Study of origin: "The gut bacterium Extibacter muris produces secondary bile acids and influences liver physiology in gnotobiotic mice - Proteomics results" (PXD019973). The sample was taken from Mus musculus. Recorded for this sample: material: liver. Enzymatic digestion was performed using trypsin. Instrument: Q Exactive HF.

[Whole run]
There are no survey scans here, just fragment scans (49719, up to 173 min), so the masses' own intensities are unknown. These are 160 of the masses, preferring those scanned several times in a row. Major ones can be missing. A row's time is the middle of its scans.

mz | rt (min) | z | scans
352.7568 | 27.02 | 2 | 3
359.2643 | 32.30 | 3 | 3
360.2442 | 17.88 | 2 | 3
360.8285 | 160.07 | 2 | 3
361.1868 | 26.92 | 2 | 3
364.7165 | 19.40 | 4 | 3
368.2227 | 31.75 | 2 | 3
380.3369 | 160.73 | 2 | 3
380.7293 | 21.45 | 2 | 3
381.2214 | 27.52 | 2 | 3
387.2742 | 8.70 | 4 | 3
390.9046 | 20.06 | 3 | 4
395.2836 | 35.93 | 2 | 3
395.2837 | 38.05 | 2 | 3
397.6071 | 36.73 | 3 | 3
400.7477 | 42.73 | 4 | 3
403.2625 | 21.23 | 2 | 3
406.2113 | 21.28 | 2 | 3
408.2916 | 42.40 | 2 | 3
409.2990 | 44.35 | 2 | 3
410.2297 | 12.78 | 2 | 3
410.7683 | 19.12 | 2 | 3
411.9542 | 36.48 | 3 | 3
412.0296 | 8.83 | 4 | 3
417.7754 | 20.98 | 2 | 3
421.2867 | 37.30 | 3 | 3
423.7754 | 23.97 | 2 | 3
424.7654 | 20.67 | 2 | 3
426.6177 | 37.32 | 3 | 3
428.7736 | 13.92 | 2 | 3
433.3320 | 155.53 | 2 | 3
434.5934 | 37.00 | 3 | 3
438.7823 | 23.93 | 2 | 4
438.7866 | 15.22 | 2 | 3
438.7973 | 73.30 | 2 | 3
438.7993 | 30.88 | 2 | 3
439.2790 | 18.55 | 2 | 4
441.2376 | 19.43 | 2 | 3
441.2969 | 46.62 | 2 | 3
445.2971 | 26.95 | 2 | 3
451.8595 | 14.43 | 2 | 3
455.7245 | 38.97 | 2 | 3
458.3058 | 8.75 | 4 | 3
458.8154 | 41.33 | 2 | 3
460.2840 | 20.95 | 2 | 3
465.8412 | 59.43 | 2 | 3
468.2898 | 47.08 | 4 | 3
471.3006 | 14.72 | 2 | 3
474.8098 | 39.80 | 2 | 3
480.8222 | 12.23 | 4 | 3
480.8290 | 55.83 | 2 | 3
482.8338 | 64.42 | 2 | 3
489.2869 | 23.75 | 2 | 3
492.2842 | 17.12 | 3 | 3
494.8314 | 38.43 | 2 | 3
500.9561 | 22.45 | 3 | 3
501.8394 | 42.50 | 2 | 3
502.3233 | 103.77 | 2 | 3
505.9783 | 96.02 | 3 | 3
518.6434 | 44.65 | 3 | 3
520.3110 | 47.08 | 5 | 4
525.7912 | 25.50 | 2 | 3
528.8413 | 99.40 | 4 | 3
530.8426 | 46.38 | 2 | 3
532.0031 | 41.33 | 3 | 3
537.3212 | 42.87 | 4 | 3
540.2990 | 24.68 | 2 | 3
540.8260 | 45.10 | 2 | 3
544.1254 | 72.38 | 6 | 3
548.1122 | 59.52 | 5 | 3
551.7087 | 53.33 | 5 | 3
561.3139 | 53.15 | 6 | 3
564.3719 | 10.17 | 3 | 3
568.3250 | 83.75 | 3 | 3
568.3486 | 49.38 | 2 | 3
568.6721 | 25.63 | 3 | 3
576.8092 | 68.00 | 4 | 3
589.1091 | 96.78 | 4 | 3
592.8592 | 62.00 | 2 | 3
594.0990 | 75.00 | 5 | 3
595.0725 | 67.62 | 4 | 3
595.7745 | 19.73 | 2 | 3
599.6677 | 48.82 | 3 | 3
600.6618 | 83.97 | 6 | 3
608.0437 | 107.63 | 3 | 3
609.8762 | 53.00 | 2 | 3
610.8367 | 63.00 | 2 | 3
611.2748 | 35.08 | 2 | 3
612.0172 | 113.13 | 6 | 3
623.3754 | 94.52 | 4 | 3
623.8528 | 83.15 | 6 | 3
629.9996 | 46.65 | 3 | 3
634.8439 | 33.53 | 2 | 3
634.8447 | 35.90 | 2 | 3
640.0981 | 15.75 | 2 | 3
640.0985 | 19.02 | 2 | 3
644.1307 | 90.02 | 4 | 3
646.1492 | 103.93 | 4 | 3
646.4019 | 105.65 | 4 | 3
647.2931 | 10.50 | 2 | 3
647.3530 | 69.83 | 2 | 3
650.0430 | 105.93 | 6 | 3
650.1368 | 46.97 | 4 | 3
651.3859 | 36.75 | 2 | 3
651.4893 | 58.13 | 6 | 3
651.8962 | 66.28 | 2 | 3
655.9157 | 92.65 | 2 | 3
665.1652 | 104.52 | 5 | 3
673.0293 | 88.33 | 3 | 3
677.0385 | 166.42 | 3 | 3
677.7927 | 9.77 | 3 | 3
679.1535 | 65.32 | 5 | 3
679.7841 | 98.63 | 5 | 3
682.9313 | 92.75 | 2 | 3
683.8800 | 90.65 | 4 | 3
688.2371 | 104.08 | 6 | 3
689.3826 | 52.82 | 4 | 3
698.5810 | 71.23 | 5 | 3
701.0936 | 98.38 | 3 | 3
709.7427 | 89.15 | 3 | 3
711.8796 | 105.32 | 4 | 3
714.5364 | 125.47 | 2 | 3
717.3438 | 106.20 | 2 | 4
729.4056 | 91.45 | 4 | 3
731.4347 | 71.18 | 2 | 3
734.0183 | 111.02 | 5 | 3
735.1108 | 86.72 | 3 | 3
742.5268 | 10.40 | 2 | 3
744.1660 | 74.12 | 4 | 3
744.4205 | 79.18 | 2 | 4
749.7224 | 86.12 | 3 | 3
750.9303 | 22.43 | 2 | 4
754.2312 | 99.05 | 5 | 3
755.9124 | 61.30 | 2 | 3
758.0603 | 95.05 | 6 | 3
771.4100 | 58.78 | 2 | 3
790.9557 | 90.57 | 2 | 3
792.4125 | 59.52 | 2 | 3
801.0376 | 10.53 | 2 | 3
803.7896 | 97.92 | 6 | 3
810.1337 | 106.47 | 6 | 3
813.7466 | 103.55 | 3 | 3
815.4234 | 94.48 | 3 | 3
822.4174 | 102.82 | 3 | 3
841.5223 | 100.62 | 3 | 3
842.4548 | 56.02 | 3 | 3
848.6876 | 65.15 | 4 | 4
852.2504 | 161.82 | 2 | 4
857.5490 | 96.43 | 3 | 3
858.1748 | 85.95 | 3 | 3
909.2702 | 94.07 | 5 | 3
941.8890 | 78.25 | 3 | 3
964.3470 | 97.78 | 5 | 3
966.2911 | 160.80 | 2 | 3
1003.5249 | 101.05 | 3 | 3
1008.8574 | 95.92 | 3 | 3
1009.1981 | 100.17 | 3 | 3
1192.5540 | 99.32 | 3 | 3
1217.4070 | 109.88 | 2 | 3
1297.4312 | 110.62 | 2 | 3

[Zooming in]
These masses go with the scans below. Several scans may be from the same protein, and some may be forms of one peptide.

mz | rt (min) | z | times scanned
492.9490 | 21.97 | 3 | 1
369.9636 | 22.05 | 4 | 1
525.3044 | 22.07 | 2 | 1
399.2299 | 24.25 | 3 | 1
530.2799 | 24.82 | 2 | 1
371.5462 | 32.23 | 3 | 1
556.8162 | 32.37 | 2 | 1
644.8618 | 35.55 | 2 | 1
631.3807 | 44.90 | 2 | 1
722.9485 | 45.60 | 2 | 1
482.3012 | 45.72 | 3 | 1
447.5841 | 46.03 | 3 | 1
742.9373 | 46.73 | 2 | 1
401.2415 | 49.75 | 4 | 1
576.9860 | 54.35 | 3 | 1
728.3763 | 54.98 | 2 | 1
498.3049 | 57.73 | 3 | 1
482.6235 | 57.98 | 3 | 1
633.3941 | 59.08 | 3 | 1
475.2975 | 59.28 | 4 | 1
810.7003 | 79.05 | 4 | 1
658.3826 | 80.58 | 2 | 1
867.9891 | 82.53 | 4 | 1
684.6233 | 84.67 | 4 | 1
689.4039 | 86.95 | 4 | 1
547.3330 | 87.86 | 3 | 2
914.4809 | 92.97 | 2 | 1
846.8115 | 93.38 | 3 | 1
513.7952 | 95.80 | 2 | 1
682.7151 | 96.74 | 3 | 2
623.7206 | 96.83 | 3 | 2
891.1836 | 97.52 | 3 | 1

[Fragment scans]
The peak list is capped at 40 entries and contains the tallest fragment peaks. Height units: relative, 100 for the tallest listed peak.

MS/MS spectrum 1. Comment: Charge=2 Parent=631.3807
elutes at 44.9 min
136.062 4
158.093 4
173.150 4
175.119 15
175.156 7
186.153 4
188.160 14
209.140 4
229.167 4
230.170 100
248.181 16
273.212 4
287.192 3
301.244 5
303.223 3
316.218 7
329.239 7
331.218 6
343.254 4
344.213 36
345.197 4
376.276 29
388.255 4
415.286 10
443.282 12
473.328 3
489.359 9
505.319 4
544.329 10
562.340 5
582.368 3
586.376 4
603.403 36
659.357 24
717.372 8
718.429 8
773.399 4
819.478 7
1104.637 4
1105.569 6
What each peak is: y1 +K[TMT6plex] at 376.276 | y2 +L at 489.359 | y3 +N at 603.403 | y4 +N[Deamidated] at 718.429 | y5 +T at 819.478 | b1 +[TMT6plex]-N at 344.213 | b2 +V at 443.282 | b3 +T at 544.329 | b4 +N[Deamidated] at 659.357 | b5 +N at 773.399 | y3-NH3 at 586.376 | a1 at 316.218 | a2 at 415.286 | intact tag at 230.170
Putative IDs:
- [TMT6plex]-NVTN[Deamidated]NLK[TMT6plex] [99%]

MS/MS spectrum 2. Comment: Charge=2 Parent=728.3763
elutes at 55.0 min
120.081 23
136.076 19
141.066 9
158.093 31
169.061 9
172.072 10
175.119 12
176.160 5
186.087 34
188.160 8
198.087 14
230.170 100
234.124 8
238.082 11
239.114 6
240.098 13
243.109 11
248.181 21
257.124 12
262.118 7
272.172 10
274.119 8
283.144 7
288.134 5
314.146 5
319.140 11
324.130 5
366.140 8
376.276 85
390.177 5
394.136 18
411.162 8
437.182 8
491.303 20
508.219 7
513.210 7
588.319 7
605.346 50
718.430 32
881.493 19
What each peak is: y1 +K[TMT6plex] at 376.276 | y2 +D at 491.303 | y3 +N at 605.346 | y4 +I at 718.430 | y5 +Y at 881.493 | b2 +NA at 186.087 | b3 +A at 257.124 | b4 +G at 314.146 | y3-NH3 at 588.319 | b2-NH3 at 169.061 | b3-H2O at 239.114 | b3-NH3 at 240.098 | b5-NH3 at 411.162 | a2 at 158.093 | int. GN at 172.072 | int. NF-CO at 234.124 | int. AGN at 243.109 | int. NF at 262.118 | int. GNF at 319.140 | int. AGNF at 390.177 | imm. F at 120.081 | imm. Y at 136.076 | intact tag at 230.170
Putative IDs:
- NAAGNFYINDK[TMT6plex] [99%]

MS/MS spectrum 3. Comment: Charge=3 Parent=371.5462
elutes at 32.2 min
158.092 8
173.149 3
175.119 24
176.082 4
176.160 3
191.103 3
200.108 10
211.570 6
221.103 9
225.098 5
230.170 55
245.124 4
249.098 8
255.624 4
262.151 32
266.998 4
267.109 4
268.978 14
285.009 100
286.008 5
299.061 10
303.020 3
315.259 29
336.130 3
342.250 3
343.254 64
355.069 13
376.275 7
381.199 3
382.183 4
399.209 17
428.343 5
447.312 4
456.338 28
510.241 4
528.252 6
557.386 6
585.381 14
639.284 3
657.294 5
What each peak is: y1 +R at 175.119 | y2 +S at 262.151 | y3 +H at 399.209 | y3 2+ at 200.108 | y4 +E at 528.252 | y5 +E at 657.294 | b1 +[TMT6plex]-L at 343.254 | b2 +L at 456.338 | b3 +E at 585.381 | y1-NH3 at 158.092 | y2-NH3 at 245.124 | y3-H2O at 381.199 | y3-NH3 at 382.183 | y3-H2O 2+ at 191.103 | y4-H2O at 510.241 | y4-H2O 2+ at 255.624 | y5-H2O at 639.284 | a1 at 315.259 | a2 at 428.343 | a3 at 557.386 | int. HS at 225.098 | int. EH-H2O at 249.098 | int. EH at 267.109 | intact tag at 230.170
Putative IDs:
- [TMT6plex]-LLEEHSR [99%]

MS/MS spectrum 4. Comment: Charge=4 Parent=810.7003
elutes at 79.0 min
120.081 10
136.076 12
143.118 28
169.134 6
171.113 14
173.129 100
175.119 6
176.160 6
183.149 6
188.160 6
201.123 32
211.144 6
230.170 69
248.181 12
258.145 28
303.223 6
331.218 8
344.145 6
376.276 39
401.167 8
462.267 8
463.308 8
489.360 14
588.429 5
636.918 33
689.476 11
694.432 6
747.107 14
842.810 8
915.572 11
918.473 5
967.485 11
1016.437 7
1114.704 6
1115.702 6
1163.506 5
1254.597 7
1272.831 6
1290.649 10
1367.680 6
What each peak is: y1 +K[TMT6plex] at 376.276 | y2 +I at 489.360 | y3 +V at 588.429 | y4 +T at 689.476 | y6 +PE at 915.572 | y7 +K[TMT6plex] at 1272.831 | y7 2+ at 636.918 | y8 2+ +D at 694.432 | y15 3+ at 747.107 | y18 3+ +TGE at 842.810 | b2 +TV at 201.123 | b3 +G at 258.145 | a2 at 173.129 | int. GI-CO at 143.118 | int. GI at 171.113 | int. PL-CO at 183.149 | int. PL at 211.144 | int. IDD at 344.145 | int. GIDD at 401.167 | intact tag at 230.170
Putative IDs:
- TVGIDDLTGEPLIQREDDK[TMT6plex]PETVIK[TMT6plex] [90%]

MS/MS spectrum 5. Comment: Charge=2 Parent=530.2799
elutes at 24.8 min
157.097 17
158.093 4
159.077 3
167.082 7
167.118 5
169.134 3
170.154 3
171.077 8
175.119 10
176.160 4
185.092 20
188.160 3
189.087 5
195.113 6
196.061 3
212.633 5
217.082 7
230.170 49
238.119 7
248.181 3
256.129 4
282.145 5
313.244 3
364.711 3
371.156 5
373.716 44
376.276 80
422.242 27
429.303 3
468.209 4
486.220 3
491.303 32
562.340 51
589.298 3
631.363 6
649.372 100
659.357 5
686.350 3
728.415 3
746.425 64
What each peak is: y1 +K[TMT6plex] at 376.276 | y2 +D at 491.303 | y3 +A at 562.340 | y4 +S at 649.372 | y5 +P at 746.425 | y5 2+ at 373.716 | y6 2+ +P at 422.242 | b2 +TD at 217.082 | y4-H2O at 631.363 | y5-H2O at 728.415 | y5-H2O 2+ at 364.711 | a2 at 189.087 | int. PS-CO at 157.097 | int. SA at 159.077 | int. PS-H2O at 167.082 | int. PP-CO at 167.118 | int. PS at 185.092 | int. PP at 195.113 | int. PSA-H2O at 238.119 | int. PSA at 256.129 | int. PPS at 282.145 | int. PSAD at 371.156 | int. PPSAD at 468.209 | intact tag at 230.170
Putative IDs:
- TDPPSADK[TMT6plex] [99%]

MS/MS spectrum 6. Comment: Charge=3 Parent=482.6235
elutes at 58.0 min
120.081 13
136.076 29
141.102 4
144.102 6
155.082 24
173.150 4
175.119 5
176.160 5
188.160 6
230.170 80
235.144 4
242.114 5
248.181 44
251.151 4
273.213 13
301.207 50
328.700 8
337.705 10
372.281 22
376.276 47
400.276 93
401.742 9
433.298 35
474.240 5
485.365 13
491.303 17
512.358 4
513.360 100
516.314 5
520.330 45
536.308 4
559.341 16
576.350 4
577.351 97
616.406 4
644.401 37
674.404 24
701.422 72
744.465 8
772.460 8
What each peak is: y1 +K[TMT6plex] at 376.276 | y2 +G at 433.298 | y3 +S at 520.330 | y4 +G at 577.351 | y5 +P at 674.404 | y5 2+ at 337.705 | b1 +[TMT6plex]-A at 301.207 | b2 +V at 400.276 | b3 +I at 513.360 | b4 +M at 644.401 | b5 +G at 701.422 | b6 +A at 772.460 | y4-H2O at 559.341 | y5-H2O 2+ at 328.700 | a1 at 273.213 | a2 at 372.281 | a3 at 485.365 | a4 at 616.406 | a6 at 744.465 | int. PG at 155.082 | int. PGS at 242.114 | intact tag at 230.170
Putative IDs:
- [TMT6plex]-AVIMGAPGSGK[TMT6plex] [99%]

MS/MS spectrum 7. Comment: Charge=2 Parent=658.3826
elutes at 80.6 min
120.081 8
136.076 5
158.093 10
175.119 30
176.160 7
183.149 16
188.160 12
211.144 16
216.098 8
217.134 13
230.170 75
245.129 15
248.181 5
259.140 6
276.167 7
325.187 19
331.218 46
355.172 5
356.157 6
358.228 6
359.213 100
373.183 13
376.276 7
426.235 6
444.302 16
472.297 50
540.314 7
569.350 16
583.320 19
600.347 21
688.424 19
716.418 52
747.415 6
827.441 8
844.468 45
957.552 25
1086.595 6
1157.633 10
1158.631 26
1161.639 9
What each peak is: y1 +R at 175.119 | y2 +T at 276.167 | y5 +PLN at 600.347 | y6 +F at 747.415 | y7 +P at 844.468 | y8 +L at 957.552 | b1 +[TMT6plex]-E at 359.213 | b2 +L at 472.297 | b3 +P at 569.350 | b4 +F at 716.418 | y1-NH3 at 158.093 | y2-NH3 at 259.140 | y3-NH3 at 373.183 | y5-NH3 at 583.320 | y7-NH3 at 827.441 | a1 at 331.218 | a2 at 444.302 | a4 at 688.424 | int. LP-CO at 183.149 | int. LP at 211.144 | int. NT at 216.098 | int. PF-CO at 217.134 | int. PF at 245.129 | int. PLN at 325.187 | int. PLNT at 426.235 | imm. F at 120.081 | intact tag at 230.170
Putative IDs:
- [TMT6plex]-ELPFPLNTR [99%]

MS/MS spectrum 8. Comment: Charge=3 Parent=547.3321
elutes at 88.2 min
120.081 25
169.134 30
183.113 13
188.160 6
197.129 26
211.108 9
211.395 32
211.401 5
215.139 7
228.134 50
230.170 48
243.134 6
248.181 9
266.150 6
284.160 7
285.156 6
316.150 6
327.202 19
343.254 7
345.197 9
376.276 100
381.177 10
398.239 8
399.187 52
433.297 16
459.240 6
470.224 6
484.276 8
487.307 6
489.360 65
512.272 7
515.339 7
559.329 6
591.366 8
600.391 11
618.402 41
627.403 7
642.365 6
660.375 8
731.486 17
What each peak is: y1 +K[TMT6plex] at 376.276 | y2 +I at 489.360 | y3 +E at 618.402 | y4 +I at 731.486 | b2 +LN at 228.134 | b3 +V at 327.202 | b4 +A at 398.239 | y3-H2O at 600.391 | b2-NH3 at 211.108 | int. PV-CO at 169.134 | int. PV at 197.129 | int. IE-CO at 215.139 | int. IE at 243.134 | int. PVS-H2O at 266.150 | int. PVS at 284.160 | int. NVA at 285.156 | int. SDI at 316.150 | int. PVSD at 399.187 | int. PVSDI at 512.272 | intact tag at 230.170
Putative IDs:
- LNVAPVSDIIEIK[TMT6plex] [99%]

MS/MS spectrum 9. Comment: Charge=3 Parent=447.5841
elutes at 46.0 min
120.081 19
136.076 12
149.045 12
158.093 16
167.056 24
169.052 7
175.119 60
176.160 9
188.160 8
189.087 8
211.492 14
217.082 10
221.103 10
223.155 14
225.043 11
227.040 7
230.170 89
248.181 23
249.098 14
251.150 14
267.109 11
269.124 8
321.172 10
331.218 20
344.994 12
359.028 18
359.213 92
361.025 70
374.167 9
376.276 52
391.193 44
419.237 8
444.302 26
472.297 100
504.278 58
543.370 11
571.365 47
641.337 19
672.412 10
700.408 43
What each peak is: y1 +R at 175.119 | y3 +SE at 391.193 | y4 +L at 504.278 | y5 +H at 641.337 | y5 2+ at 321.172 | b1 +[TMT6plex]-E at 359.213 | b2 +I at 472.297 | b3 +V at 571.365 | b4 +E at 700.408 | b5 2+ +H at 419.237 | y1-NH3 at 158.093 | y3-NH3 at 374.167 | a1 at 331.218 | a2 at 444.302 | a3 at 543.370 | a4 at 672.412 | int. SE-CO at 189.087 | int. SE at 217.082 | int. HL-CO at 223.155 | int. EH-H2O at 249.098 | int. HL at 251.150 | int. EH at 267.109 | intact tag at 230.170
Putative IDs:
- [TMT6plex]-EIVEHLSER [99%]

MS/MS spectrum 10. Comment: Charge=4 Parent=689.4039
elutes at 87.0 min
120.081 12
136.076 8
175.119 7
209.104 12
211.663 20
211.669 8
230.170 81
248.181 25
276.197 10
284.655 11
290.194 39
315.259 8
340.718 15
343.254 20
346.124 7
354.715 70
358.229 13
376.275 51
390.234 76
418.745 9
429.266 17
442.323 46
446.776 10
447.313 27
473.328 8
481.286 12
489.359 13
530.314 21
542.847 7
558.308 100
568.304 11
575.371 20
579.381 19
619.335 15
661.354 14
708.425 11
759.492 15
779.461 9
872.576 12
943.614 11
What each peak is: y1 +K[TMT6plex] at 376.275 | y2 +A at 447.313 | y3 +Q at 575.371 | y5 +AI at 759.492 | y6 +L at 872.576 | y7 +A at 943.614 | b1 +[TMT6plex]-L at 343.254 | b2 +V at 442.323 | b3 +H at 579.381 | b3 2+ at 290.194 | b4 +E at 708.425 | b4 2+ at 354.715 | b5 +A at 779.461 | b5 2+ at 390.234 | b6 2+ +L at 446.776 | b9 2+ +SEE at 619.335 | b7-H2O 2+ at 481.286 | a1 at 315.259 | int. HA at 209.104 | int. SEE at 346.124 | intact tag at 230.170
Putative IDs:
- [TMT6plex]-LVHEALSEELAGPVHALAIQAK[TMT6plex] [99%]

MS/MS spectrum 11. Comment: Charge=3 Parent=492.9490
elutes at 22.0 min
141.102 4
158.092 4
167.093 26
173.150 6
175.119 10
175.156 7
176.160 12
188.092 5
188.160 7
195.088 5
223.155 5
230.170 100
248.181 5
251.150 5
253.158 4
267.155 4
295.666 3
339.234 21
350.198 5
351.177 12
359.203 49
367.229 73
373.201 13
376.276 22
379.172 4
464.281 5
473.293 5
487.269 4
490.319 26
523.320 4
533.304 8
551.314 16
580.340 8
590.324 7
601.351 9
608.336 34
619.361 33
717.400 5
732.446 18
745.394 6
What each peak is: y1 +K[TMT6plex] at 376.276 | y2 +N at 490.319 | y3 +E at 619.361 | y4 +L at 732.446 | b1 +[TMT6plex]-H at 367.229 | b2 +P at 464.281 | b3 +S at 551.314 | b4 +G at 608.336 | b5 +H at 745.394 | b5 2+ at 373.201 | y2-NH3 at 473.293 | y3-H2O at 601.351 | b3-H2O at 533.304 | b3-H2O 2+ at 267.155 | b4-H2O at 590.324 | b4-H2O 2+ at 295.666 | a1 at 339.234 | a3 at 523.320 | a4 at 580.340 | a5 at 717.400 | parent-NH3 3+ at 487.269 | int. GH-CO at 167.093 | int. GH at 195.088 | int. HL-CO at 223.155 | int. HL at 251.150 | int. PSGH at 379.172 | intact tag at 230.170
Putative IDs:
- [TMT6plex]-HPSGHLENK[TMT6plex] [99%]

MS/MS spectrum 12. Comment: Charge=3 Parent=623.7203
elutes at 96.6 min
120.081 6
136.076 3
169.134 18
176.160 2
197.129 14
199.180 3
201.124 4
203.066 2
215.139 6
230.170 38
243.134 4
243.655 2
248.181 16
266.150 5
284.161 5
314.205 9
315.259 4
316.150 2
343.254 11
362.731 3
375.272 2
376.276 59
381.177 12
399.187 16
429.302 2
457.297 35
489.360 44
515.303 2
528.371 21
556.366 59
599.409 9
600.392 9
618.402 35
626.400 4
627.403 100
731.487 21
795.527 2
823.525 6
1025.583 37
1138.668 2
Against scan 8, this peptide measures about 229.16 Da heavier. Shared peaks include that scan's y1, y2, y3 and y4. Shifted by that mass: scan 8's b2 to 457.297, b3 to 556.366, b4 to 627.403.
What each peak is: y1 +K[TMT6plex] at 376.276 | y2 +I at 489.360 | y3 +E at 618.402 | y4 +I at 731.487 | b1 +[TMT6plex]-L at 343.254 | b2 +N at 457.297 | b3 +V at 556.366 | b4 +A at 627.403 | b6 +PV at 823.525 | b8 +SD at 1025.583 | b9 +I at 1138.668 | y3-H2O at 600.392 | y7-NH3 2+ at 515.303 | a1 at 315.259 | a2 at 429.302 | a3 at 528.371 | a4 at 599.409 | a6 at 795.527 | int. PV-CO at 169.134 | int. PV at 197.129 | int. SD at 203.066 | int. IE-CO at 215.139 | int. IE at 243.134 | int. PVS-H2O at 266.150 | int. PVS at 284.161 | int. SDI at 316.150 | int. PVSD at 399.187 | intact tag at 230.170
Putative IDs:
- [TMT6plex]-LNVAPVSDIIEIK[TMT6plex] [99%]

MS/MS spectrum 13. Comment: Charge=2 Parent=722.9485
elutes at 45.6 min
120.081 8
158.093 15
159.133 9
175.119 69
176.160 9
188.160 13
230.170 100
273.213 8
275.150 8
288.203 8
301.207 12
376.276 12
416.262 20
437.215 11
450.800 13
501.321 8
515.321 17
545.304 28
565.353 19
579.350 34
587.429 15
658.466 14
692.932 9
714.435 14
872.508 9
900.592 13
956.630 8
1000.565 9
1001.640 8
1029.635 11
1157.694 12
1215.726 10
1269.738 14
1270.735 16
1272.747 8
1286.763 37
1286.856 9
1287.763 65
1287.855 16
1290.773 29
What each peak is: y1 +R at 175.119 | y2 +L at 288.203 | y3 +Q at 416.262 | y4 +E at 545.304 | b1 +[TMT6plex]-A at 301.207 | b2 +K[TMT6plex] at 658.466 | b4 +LE at 900.592 | b4 2+ at 450.800 | b5 +E at 1029.635 | b5 2+ at 515.321 | b6 +Q at 1157.694 | b6 2+ at 579.350 | y1-NH3 at 158.093 | a1 at 273.213 | a5 at 1001.640 | parent-NH3 2+ at 714.435 | intact tag at 230.170
Putative IDs:
- [TMT6plex]-AK[TMT6plex]LEEQLR [99%]

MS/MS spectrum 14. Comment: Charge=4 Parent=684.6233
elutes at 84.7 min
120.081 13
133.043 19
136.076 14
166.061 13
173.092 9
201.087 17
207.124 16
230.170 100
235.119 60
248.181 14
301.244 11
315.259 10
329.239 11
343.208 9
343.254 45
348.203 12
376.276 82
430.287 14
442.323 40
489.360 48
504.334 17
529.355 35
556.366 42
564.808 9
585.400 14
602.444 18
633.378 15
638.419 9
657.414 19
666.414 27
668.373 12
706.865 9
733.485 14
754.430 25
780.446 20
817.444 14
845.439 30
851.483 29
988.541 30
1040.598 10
What each peak is: y1 +K[TMT6plex] at 376.276 | y2 +Q at 504.334 | y3 +E at 633.378 | y4 +F at 780.446 | y5 +A at 851.483 | y6 +H at 988.541 | y9 2+ +PHI at 668.373 | b1 +[TMT6plex]-L at 343.254 | b2 +V at 442.323 | b3 +N at 556.366 | b5 +EC[Carbamidomethyl] at 845.439 | a1 at 315.259 | a5 at 817.444 | int. AE-CO at 173.092 | int. AE at 201.087 | int. PH-CO at 207.124 | int. PH at 235.119 | int. LPH at 348.203 | imm. F at 120.081 | imm. C(cam) at 133.043 | intact tag at 230.170
Putative IDs:
- [TMT6plex]-LVNEC[Carbamidomethyl]LAEELPHIHAFEQK[TMT6plex] [99%]

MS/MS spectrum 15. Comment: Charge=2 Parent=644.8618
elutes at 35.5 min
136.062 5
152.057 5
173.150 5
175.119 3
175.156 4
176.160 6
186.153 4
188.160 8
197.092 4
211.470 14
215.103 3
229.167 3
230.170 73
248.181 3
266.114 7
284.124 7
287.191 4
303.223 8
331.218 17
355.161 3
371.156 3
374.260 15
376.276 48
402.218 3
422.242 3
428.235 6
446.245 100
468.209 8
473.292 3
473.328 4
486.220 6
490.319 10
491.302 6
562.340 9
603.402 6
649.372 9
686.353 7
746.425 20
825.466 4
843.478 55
Compared with scan 5, this peptide measures about 229.16 Da heavier. Shared peaks include that scan's y1, y2, y3, y4, y5 and y6 2+. Shifted by that mass: scan 5's b2 to 446.245.
What each peak is: y1 +K[TMT6plex] at 376.276 | y2 +D at 491.302 | y3 +A at 562.340 | y4 +S at 649.372 | y5 +P at 746.425 | y6 +P at 843.478 | y6 2+ at 422.242 | b1 +[TMT6plex]-T at 331.218 | b2 +D at 446.245 | y2-H2O at 473.292 | y6-H2O at 825.466 | b2-H2O at 428.235 | a1 at 303.223 | int. PSAD at 371.156 | int. PPSAD at 468.209 | intact tag at 230.170
Putative IDs:
- [TMT6plex]-TDPPSADK[TMT6plex] [99%]

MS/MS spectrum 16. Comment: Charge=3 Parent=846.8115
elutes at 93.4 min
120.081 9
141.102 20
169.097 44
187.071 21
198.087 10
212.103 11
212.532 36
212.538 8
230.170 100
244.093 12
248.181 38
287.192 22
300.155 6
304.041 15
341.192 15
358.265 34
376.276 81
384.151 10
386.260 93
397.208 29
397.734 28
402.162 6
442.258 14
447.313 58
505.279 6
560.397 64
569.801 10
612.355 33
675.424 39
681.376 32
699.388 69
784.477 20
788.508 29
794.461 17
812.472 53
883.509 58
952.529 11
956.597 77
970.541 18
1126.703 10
What each peak is: y1 +K[TMT6plex] at 376.276 | y2 +A at 447.313 | y3 +L at 560.397 | y4 +D at 675.424 | y5 +L at 788.508 | y7 +PA at 956.597 | y9 +GL at 1126.703 | b1 +[TMT6plex]-G at 287.192 | b2 +V at 386.260 | b4 +PE at 612.355 | b5 +S at 699.388 | b6 +L at 812.472 | b7 +A at 883.509 | b8 +S at 970.541 | b5-H2O at 681.376 | b6-H2O at 794.461 | b8-H2O at 952.529 | a2 at 358.265 | a6 at 784.477 | int. PA-CO at 141.102 | int. PA at 169.097 | int. GE at 187.071 | int. GEG at 244.093 | int. ALD at 300.155 | int. PALD at 397.208 | intact tag at 230.170
Putative IDs:
- [TMT6plex]-GVPESLASGEGAGAGLPALDLAK[TMT6plex] [99%]

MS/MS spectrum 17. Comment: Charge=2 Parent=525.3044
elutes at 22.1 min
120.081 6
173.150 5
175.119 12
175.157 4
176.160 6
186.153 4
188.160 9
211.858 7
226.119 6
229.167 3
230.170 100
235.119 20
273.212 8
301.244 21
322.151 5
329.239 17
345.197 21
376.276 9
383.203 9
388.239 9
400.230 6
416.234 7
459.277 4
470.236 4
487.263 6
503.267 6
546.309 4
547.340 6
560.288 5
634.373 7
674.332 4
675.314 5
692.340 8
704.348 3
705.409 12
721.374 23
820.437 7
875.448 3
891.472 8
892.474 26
What each peak is: y1 +R at 175.119 | y3 +PQ at 400.230 | y4 +S at 487.263 | y6 +PH at 721.374 | b1 +[TMT6plex]-V at 329.239 | y3-NH3 at 383.203 | y4-NH3 at 470.236 | y6-NH3 at 704.348 | a1 at 301.244 | int. PHS at 322.151 | intact tag at 230.170
Putative IDs:
- [TMT6plex]-VPHSPQR [95%]

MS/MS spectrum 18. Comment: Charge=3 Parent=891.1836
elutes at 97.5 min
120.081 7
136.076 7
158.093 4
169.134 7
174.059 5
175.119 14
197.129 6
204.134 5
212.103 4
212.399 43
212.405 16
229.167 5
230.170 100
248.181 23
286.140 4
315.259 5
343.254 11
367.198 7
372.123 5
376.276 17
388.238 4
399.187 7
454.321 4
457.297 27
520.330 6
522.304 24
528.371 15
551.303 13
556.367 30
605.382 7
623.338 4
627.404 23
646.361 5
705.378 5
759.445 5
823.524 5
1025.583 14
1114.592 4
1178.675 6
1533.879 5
Compared with scan 12, this peptide measures about 802.39 Da heavier. Shared peaks include scan 12's b1, b2, b3, b4, b6 and b8. Moved by the same mass: that scan's y1 to 1178.675 (y8 here), y4 to 1533.879 (y11 here).
What each peak is: y1 +R at 175.119 | y4 +TFV at 522.304 | y8 at 1178.675 | y11 +IEI at 1533.879 | b1 +[TMT6plex]-L at 343.254 | b2 +N at 457.297 | b3 +V at 556.367 | b4 +A at 627.404 | b6 +PV at 823.524 | b8 +SD at 1025.583 | y1-NH3 at 158.093 | a1 at 315.259 | a3 at 528.371 | int. PVSD at 399.187 | imm. F at 120.081 | intact tag at 230.170
Putative IDs:
- [TMT6plex]-LNVAPVSDIIEIK[TMT6plex]SPDTFVR [99%]

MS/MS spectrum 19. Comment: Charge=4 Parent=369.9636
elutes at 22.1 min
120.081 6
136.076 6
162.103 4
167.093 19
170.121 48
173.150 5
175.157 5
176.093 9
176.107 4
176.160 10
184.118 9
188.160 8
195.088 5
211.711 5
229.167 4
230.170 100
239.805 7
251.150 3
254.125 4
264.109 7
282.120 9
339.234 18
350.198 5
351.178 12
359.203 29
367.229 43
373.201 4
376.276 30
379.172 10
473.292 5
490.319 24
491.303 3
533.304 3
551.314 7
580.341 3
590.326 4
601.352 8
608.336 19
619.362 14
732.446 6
The same neutral mass as scan 11, in a different charge state and at about the same time. The peaks in common include that scan's b1, b3, b4, b5 2+, y1, y2, y3 and y4.
What each peak is: y1 +K[TMT6plex] at 376.276 | y2 +N at 490.319 | y3 +E at 619.362 | y4 +L at 732.446 | b1 +[TMT6plex]-H at 367.229 | b1 2+ at 184.118 | b3 +PS at 551.314 | b4 +G at 608.336 | b5 2+ +H at 373.201 | y2-NH3 at 473.292 | y3-H2O at 601.352 | b3-H2O at 533.304 | b4-H2O at 590.326 | a1 at 339.234 | a4 at 580.341 | int. SGH-H2O at 264.109 | int. SGH at 282.120 | int. PSGH at 379.172 | intact tag at 230.170
Putative IDs:
- [TMT6plex]-HPSGHLENK[TMT6plex] [99%]

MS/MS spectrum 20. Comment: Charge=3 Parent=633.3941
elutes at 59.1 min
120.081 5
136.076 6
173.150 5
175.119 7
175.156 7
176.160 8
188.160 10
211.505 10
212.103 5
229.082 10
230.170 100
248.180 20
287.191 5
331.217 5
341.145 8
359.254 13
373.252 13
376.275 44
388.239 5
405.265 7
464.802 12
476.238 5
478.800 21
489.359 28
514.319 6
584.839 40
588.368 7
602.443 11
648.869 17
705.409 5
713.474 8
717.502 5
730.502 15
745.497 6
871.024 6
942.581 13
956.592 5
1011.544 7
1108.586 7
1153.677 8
What each peak is: y1 +K[TMT6plex] at 376.275 | y2 +L at 489.359 | y3 +L at 602.443 | y4 +Q at 730.502 | y6 +PD at 942.581 | y8 +PN at 1153.677 | b1 +[TMT6plex]-T at 331.217 | b2 +G at 388.239 | b3 +K[TMT6plex] at 745.497 | b3 2+ at 373.252 | b5 +PN at 956.592 | b5 2+ at 478.800 | b7 2+ +PD at 584.839 | b8 2+ +Q at 648.869 | b9 2+ +L at 705.409 | y4-NH3 at 713.474 | a3 at 717.502 | int. PN at 212.103 | int. PDQ at 341.145 | intact tag at 230.170
Putative IDs:
- [TMT6plex]-TGK[TMT6plex]PNPDQLLK[TMT6plex] [99%]

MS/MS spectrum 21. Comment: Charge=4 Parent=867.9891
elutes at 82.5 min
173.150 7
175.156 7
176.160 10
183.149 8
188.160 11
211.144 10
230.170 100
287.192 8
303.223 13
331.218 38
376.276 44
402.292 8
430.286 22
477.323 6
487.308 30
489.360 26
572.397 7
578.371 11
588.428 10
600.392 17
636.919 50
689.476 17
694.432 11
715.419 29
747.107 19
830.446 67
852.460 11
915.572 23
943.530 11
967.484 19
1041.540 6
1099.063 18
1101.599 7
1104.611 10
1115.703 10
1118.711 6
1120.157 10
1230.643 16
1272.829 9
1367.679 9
Against scan 4, this peptide measures about 229.16 Da heavier. The peaks in common include that scan's y2, y3, y4, y6, y7, y7 2+, y8 2+ and y15 3+. Moved by the same mass: that scan's b2 to 430.286, b3 to 487.308.
What each peak is: y1 +K[TMT6plex] at 376.276 | y2 +I at 489.360 | y3 +V at 588.428 | y4 +T at 689.476 | y6 +PE at 915.572 | y7 +K[TMT6plex] at 1272.829 | y7 2+ at 636.919 | y8 2+ +D at 694.432 | y15 2+ at 1120.157 | y15 3+ at 747.107 | b1 +[TMT6plex]-T at 331.218 | b2 +V at 430.286 | b3 +G at 487.308 | b4 +I at 600.392 | b5 +D at 715.419 | b6 +D at 830.446 | b7 +L at 943.530 | b9 +TG at 1101.599 | b10 +E at 1230.643 | b18 2+ at 1099.063 | a1 at 303.223 | a2 at 402.292 | a4 at 572.397 | int. PL-CO at 183.149 | int. PL at 211.144 | intact tag at 230.170
Putative IDs:
- [TMT6plex]-TVGIDDLTGEPLIQREDDK[TMT6plex]PETVIK[TMT6plex] [99%]

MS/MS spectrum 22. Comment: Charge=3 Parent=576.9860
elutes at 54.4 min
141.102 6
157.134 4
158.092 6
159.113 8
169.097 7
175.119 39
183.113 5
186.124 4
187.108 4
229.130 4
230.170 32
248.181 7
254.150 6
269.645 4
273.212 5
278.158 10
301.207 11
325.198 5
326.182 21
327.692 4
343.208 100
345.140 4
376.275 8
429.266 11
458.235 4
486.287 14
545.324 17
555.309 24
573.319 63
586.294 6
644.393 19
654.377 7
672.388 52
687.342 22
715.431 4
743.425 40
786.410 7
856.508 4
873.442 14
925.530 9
What each peak is: y1 +R at 175.119 | y3 +PA at 343.208 | y4 +D at 458.235 | y5 +Q at 586.294 | y6 +T at 687.342 | y7 +V at 786.410 | y8 +S at 873.442 | b1 +[TMT6plex]-A at 301.207 | b2 +Q at 429.266 | b3 +G at 486.287 | b4 +S at 573.319 | b5 +V at 672.388 | b6 +A at 743.425 | b7 +L at 856.508 | y1-NH3 at 158.092 | y2-NH3 at 229.130 | y3-H2O at 325.198 | y3-NH3 at 326.182 | b4-H2O at 555.309 | b5-H2O at 654.377 | b8-H2O at 925.530 | a1 at 273.212 | a4 at 545.324 | a5 at 644.393 | a6 at 715.431 | int. PA-CO at 141.102 | int. SV-CO at 159.113 | int. PA at 169.097 | int. SV at 187.108 | int. TQD at 345.140 | intact tag at 230.170
Putative IDs:
- [TMT6plex]-AQGSVALSVTQDPAR [99%]

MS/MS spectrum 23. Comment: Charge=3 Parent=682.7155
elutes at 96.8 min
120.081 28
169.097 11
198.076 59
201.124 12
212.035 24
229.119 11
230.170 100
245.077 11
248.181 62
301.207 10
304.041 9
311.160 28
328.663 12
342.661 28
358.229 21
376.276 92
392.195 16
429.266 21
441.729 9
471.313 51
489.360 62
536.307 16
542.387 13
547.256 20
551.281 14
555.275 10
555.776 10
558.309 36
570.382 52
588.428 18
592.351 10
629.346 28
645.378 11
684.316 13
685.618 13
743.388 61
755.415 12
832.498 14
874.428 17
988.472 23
What each peak is: y1 +K[TMT6plex] at 376.276 | y2 +L at 489.360 | y3 +V at 588.428 | y5 +DE at 832.498 | b1 +[TMT6plex]-A at 301.207 | b2 +Q at 429.266 | b3 +E at 558.309 | b4 +A at 629.346 | b5 +N at 743.388 | b6 +M at 874.428 | b7 +N at 988.472 | intact tag at 230.170
Putative IDs:
- [TMT6plex]-AQEANMNLLDEVLK[TMT6plex] [99%]

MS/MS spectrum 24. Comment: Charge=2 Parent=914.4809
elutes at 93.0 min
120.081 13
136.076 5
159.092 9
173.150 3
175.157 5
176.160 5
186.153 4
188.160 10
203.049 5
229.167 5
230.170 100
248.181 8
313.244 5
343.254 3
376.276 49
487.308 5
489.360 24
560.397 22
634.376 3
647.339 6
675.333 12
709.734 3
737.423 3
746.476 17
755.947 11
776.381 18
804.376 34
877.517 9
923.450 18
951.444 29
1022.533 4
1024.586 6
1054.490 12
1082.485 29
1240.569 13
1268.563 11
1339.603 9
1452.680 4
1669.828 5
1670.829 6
What each peak is: y1 +K[TMT6plex] at 376.276 | y2 +L at 489.360 | y3 +A at 560.397 | y4 +W at 746.476 | y5 +M at 877.517 | y6 +F at 1024.586 | y8 2+ +K[TMT6plex]E at 755.947 | b1 +[Acetyl]-C[Carbamidomethyl] at 203.049 | b3 +DK[TMT6plex] at 675.333 | b4 +E at 804.376 | b5 +F at 951.444 | b6 +M at 1082.485 | b7 +W at 1268.563 | b8 +A at 1339.603 | b9 +L at 1452.680 | a3 at 647.339 | a4 at 776.381 | a5 at 923.450 | a6 at 1054.490 | a7 at 1240.569 | int. K[TMT6plex]E at 487.308 | int. K[TMT6plex]EF at 634.376 | imm. F at 120.081 | imm. W at 159.092 | intact tag at 230.170
Putative IDs:
- [Acetyl]-C[Carbamidomethyl]DK[TMT6plex]EFMWALK[TMT6plex] [99%]

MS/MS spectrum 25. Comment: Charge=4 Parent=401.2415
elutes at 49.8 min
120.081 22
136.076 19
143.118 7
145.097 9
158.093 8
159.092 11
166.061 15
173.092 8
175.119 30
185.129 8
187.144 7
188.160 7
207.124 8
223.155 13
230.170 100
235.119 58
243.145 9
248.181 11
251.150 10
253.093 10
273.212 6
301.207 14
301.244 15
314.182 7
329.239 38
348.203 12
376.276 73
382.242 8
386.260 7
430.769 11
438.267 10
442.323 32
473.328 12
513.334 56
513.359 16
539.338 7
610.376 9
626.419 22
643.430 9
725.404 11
What each peak is: y1 +K[TMT6plex] at 376.276 | y2 +Y at 539.338 | y3 +A at 610.376 | y4 +D at 725.404 | b1 +[TMT6plex]-V at 329.239 | b2 +L at 442.323 | a1 at 301.244 | imm. Y at 136.076 | intact tag at 230.170
Putative IDs:
- [TMT6plex]-VLVAQHDAYK[TMT6plex] [98%]

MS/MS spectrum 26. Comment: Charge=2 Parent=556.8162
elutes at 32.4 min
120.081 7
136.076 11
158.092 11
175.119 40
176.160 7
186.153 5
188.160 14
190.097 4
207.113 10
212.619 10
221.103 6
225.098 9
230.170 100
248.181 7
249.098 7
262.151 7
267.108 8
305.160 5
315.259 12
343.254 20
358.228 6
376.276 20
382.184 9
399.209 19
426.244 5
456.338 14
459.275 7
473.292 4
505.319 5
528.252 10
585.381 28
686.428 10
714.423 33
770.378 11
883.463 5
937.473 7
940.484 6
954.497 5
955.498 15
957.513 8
The same neutral mass as scan 3, in a different charge state and at about the same time. Shared peaks include scan 3's b1, b2, b3, y1, y2, y3 and y4.
What each peak is: y1 +R at 175.119 | y2 +S at 262.151 | y3 +H at 399.209 | y4 +E at 528.252 | y6 +LE at 770.378 | b1 +[TMT6plex]-L at 343.254 | b2 +L at 456.338 | b3 +E at 585.381 | b4 +E at 714.423 | b5 2+ +H at 426.244 | y1-NH3 at 158.092 | y3-NH3 at 382.184 | a1 at 315.259 | a4 at 686.428 | int. HS at 225.098 | int. EH-H2O at 249.098 | int. EH at 267.108 | intact tag at 230.170
Putative IDs:
- [TMT6plex]-LLEEHSR [99%]

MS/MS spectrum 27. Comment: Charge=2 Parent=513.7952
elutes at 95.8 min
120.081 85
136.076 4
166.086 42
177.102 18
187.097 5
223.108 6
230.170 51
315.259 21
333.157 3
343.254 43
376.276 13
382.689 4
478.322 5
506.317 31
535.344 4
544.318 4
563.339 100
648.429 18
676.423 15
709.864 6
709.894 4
What each peak is: y1 +F at 166.086 | y2 +G at 223.108 | b1 +[TMT6plex]-L at 343.254 | b2 +Y at 506.317 | b3 +G at 563.339 | b4 +I at 676.423 | y3-H2O at 333.157 | a1 at 315.259 | a2 at 478.322 | a3 at 535.344 | a4 at 648.429 | imm. F at 120.081 | imm. Y at 136.076 | intact tag at 230.170
Putative IDs:
- [TMT6plex]-LYGIQGF [99%]

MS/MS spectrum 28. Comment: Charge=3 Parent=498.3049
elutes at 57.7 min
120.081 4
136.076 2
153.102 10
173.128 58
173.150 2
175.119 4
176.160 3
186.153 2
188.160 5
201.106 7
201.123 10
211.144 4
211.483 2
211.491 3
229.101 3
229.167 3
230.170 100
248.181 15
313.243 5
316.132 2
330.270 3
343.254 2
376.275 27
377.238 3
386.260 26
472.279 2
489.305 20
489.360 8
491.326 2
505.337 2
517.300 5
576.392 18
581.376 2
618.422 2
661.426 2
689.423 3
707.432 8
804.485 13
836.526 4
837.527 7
What each peak is: y1 +K[TMT6plex] at 376.275 | y2 +L at 489.360 | y3 +S at 576.392 | y4 +M at 707.432 | y5 +P at 804.485 | y6 2+ +K[TMT6plex] at 581.376 | b2 +SI at 201.123 | b4 +MK[TMT6plex] at 689.423 | a2 at 173.128 | a4 at 661.426 | int. PMS at 316.132 | intact tag at 230.170
Putative IDs:
- SIMK[TMT6plex]PMSLK[TMT6plex] [99%]

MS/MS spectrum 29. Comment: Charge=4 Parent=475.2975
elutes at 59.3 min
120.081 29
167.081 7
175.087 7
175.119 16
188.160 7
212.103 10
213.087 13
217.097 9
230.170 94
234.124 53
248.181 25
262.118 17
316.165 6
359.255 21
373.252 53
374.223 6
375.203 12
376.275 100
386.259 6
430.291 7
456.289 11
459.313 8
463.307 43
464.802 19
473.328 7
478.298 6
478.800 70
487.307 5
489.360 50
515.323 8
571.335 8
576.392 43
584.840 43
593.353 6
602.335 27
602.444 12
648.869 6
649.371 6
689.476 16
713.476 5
The same neutral mass as scan 20, at another charge and at about the same time. The peaks in common include scan 20's b3 2+, b5 2+, b7 2+, b8 2+, y1, y2 and y3.
What each peak is: y1 +K[TMT6plex] at 376.275 | y2 +L at 489.360 | y3 +L at 602.444 | b3 2+ +[TMT6plex]-TGK[TMT6plex] at 373.252 | b5 2+ +PN at 478.800 | b7 2+ +PD at 584.840 | b8 2+ +Q at 648.869 | y4-NH3 at 713.476 | int. PN at 212.103 | int. PD at 213.087 | intact tag at 230.170 | b8 2+ iso1 at 649.371
Putative IDs:
- [TMT6plex]-TGK[TMT6plex]PNPDQLLK[TMT6plex] [99%]

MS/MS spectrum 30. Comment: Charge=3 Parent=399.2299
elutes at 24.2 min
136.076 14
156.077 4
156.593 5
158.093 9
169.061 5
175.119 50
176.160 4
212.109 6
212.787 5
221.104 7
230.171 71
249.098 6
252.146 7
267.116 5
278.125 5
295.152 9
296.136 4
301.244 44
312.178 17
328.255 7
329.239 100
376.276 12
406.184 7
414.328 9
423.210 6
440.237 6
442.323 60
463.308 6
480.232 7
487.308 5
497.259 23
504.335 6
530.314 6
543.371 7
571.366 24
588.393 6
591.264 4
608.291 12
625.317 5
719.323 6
What each peak is: y1 +R at 175.119 | y2 +H at 312.178 | y2 2+ at 156.593 | y3 +Q at 440.237 | y4 +G at 497.259 | y5 +Q at 625.317 | b1 +[TMT6plex]-V at 329.239 | b2 +L at 442.323 | b3 +E at 571.366 | y1-NH3 at 158.093 | y2-NH3 at 295.152 | y3-NH3 at 423.210 | y3-NH3 2+ at 212.109 | y4-NH3 at 480.232 | y5-NH3 at 608.291 | a1 at 301.244 | a2 at 414.328 | a3 at 543.371 | intact tag at 230.171
Putative IDs:
- [TMT6plex]-VLEQGQHR [99%]

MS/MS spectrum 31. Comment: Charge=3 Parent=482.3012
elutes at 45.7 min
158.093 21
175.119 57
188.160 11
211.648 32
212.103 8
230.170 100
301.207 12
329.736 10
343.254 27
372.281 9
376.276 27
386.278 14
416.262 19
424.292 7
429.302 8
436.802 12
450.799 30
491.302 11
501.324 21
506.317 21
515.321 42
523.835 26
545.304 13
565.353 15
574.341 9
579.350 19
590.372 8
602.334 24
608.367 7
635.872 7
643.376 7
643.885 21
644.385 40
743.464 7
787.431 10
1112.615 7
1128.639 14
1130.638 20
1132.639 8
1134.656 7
The same neutral mass as scan 13, in a different charge state and at about the same time. The peaks in common include scan 13's b1, b4 2+, b5 2+, b6 2+, y1, y3 and y4.
What each peak is: y1 +R at 175.119 | y3 +QL at 416.262 | y4 +E at 545.304 | y6 +LE at 787.431 | b1 +[TMT6plex]-A at 301.207 | b2 2+ +K[TMT6plex] at 329.736 | b3 2+ +L at 386.278 | b4 2+ +E at 450.799 | b5 2+ +E at 515.321 | b6 2+ +Q at 579.350 | y1-NH3 at 158.093 | b5-H2O 2+ at 506.317 | intact tag at 230.170
Putative IDs:
- [TMT6plex]-AK[TMT6plex]LEEQLR [99%]

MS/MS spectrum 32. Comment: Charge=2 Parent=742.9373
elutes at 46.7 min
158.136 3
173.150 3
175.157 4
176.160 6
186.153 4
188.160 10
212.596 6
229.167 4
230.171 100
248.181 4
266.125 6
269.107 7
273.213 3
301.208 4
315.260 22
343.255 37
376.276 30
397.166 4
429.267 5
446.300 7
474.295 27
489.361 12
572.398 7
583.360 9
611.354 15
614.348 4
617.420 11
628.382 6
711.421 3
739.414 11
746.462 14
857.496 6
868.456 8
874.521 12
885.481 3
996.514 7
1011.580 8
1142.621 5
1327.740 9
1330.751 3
What each peak is: y1 +K[TMT6plex] at 376.276 | y2 +L at 489.361 | y3 +Q at 617.420 | y4 +E at 746.462 | y5 +Q at 874.521 | y6 +H at 1011.580 | y7 +M at 1142.621 | b1 +[TMT6plex]-L at 343.255 | b2 +M at 474.295 | b3 +H at 611.354 | b4 +Q at 739.414 | b5 +E at 868.456 | b6 +Q at 996.514 | y5-NH3 at 857.496 | a1 at 315.260 | a2 at 446.300 | a3 at 583.360 | a4 at 711.421 | int. HQ at 266.125 | int. MH at 269.107 | int. MHQ at 397.166 | intact tag at 230.171
Putative IDs:
- [TMT6plex]-LMHQEQLK[TMT6plex] [99%]

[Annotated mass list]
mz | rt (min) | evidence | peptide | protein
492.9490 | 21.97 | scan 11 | [TMT6plex]-HPSGHLENK[TMT6plex] | Aass
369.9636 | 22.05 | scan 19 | [TMT6plex]-HPSGHLENK[TMT6plex] | Aass
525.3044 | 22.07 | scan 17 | [TMT6plex]-VPHSPQR | Haao
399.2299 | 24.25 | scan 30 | [TMT6plex]-VLEQGQHR | Haao
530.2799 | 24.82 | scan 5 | TDPPSADK[TMT6plex] | Grpel1
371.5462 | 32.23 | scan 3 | [TMT6plex]-LLEEHSR | Aldh4a1 (or a close relative)
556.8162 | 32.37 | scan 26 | [TMT6plex]-LLEEHSR | Aldh4a1 (or a close relative)
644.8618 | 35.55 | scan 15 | [TMT6plex]-TDPPSADK[TMT6plex] | Grpel1
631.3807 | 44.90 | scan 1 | [TMT6plex]-NVTN[Deamidated]NLK[TMT6plex] | Tpm3 (or a close relative)
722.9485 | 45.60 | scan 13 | [TMT6plex]-AK[TMT6plex]LEEQLR | Grpel1
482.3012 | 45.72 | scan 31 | [TMT6plex]-AK[TMT6plex]LEEQLR | Grpel1
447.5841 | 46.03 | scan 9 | [TMT6plex]-EIVEHLSER | Ugt1a6
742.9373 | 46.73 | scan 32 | [TMT6plex]-LMHQEQLK[TMT6plex] | Haao
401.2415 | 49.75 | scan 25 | [TMT6plex]-VLVAQHDAYK[TMT6plex] | Etfa
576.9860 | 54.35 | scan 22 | [TMT6plex]-AQGSVALSVTQDPAR | Haao
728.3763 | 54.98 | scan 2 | NAAGNFYINDK[TMT6plex] | Aldh4a1
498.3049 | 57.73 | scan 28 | SIMK[TMT6plex]PMSLK[TMT6plex] | Haao
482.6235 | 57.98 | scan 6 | [TMT6plex]-AVIMGAPGSGK[TMT6plex] | Ak3
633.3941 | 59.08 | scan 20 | [TMT6plex]-TGK[TMT6plex]PNPDQLLK[TMT6plex] | Haao
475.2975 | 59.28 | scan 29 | [TMT6plex]-TGK[TMT6plex]PNPDQLLK[TMT6plex] | Haao
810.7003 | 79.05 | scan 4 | TVGIDDLTGEPLIQREDDK[TMT6plex]PETVIK[TMT6plex] | Ak3
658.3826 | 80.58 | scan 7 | [TMT6plex]-ELPFPLNTR | Haao
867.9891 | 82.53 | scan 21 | [TMT6plex]-TVGIDDLTGEPLIQREDDK[TMT6plex]PETVIK[TMT6plex] | Ak3
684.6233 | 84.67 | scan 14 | [TMT6plex]-LVNEC[Carbamidomethyl]LAEELPHIHAFEQK[TMT6plex] | Bola2
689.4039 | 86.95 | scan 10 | [TMT6plex]-LVHEALSEELAGPVHALAIQAK[TMT6plex] | Bola1
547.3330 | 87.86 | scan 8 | LNVAPVSDIIEIK[TMT6plex] | Etfa
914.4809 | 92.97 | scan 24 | [Acetyl]-C[Carbamidomethyl]DK[TMT6plex]EFMWALK[TMT6plex] | Mtpn
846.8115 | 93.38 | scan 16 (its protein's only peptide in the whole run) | [TMT6plex]-GVPESLASGEGAGAGLPALDLAK[TMT6plex] | Ddah2 (rests on one peptide)
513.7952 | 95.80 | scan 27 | [TMT6plex]-LYGIQGF | Grpel1
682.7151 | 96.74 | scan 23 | [TMT6plex]-AQEANMNLLDEVLK[TMT6plex] | Aass
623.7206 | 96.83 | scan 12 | [TMT6plex]-LNVAPVSDIIEIK[TMT6plex] | Etfa
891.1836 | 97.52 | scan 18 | [TMT6plex]-LNVAPVSDIIEIK[TMT6plex]SPDTFVR | Etfa

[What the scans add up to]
- Scans 2, 3 and 26: 2 peptides of Delta-1-pyrroline-5-carboxylate dehydrogenase, mitochondrial (Aldh4a1, Q8CHT0). These scans cover residues 367-373 and 498-508 of its 562 residues. 1 of the peptides could also come from a close relative.
- Scans 4, 6 and 21: 2 peptides of GTP:AMP phosphotransferase AK3, mitochondrial (Ak3, Q9WTP7). These scans cover residues 10-20 and 147-171 of its 227 residues.
- Scans 5, 13, 15, 27 and 31: 3 peptides of GrpE protein homolog 1, mitochondrial (Grpel1, Q99LP6). These scans cover residues 51-58, 65-72 and 101-107 of its 217 residues.
- Scans 7, 17, 20, 22, 28, 29, 30 and 32: 7 peptides of 3-hydroxyanthranilate 3,4-dioxygenase (Haao, Q78JT3). These scans cover residues 26-33, 66-73, 89-95, 156-184 and 267-281 of its 286 residues.
- Scans 8, 12, 18 and 25: 3 peptides of Electron transfer flavoprotein subunit alpha, mitochondrial (Etfa, Q99LC5). These scans cover residues 76-85 and 127-146 of its 333 residues.
- Scans 11, 19 and 23: 2 peptides of Alpha-aminoadipic semialdehyde synthase, mitochondrial (Aass, Q99K67). These scans cover residues 115-128 and 846-854 of its 926 residues.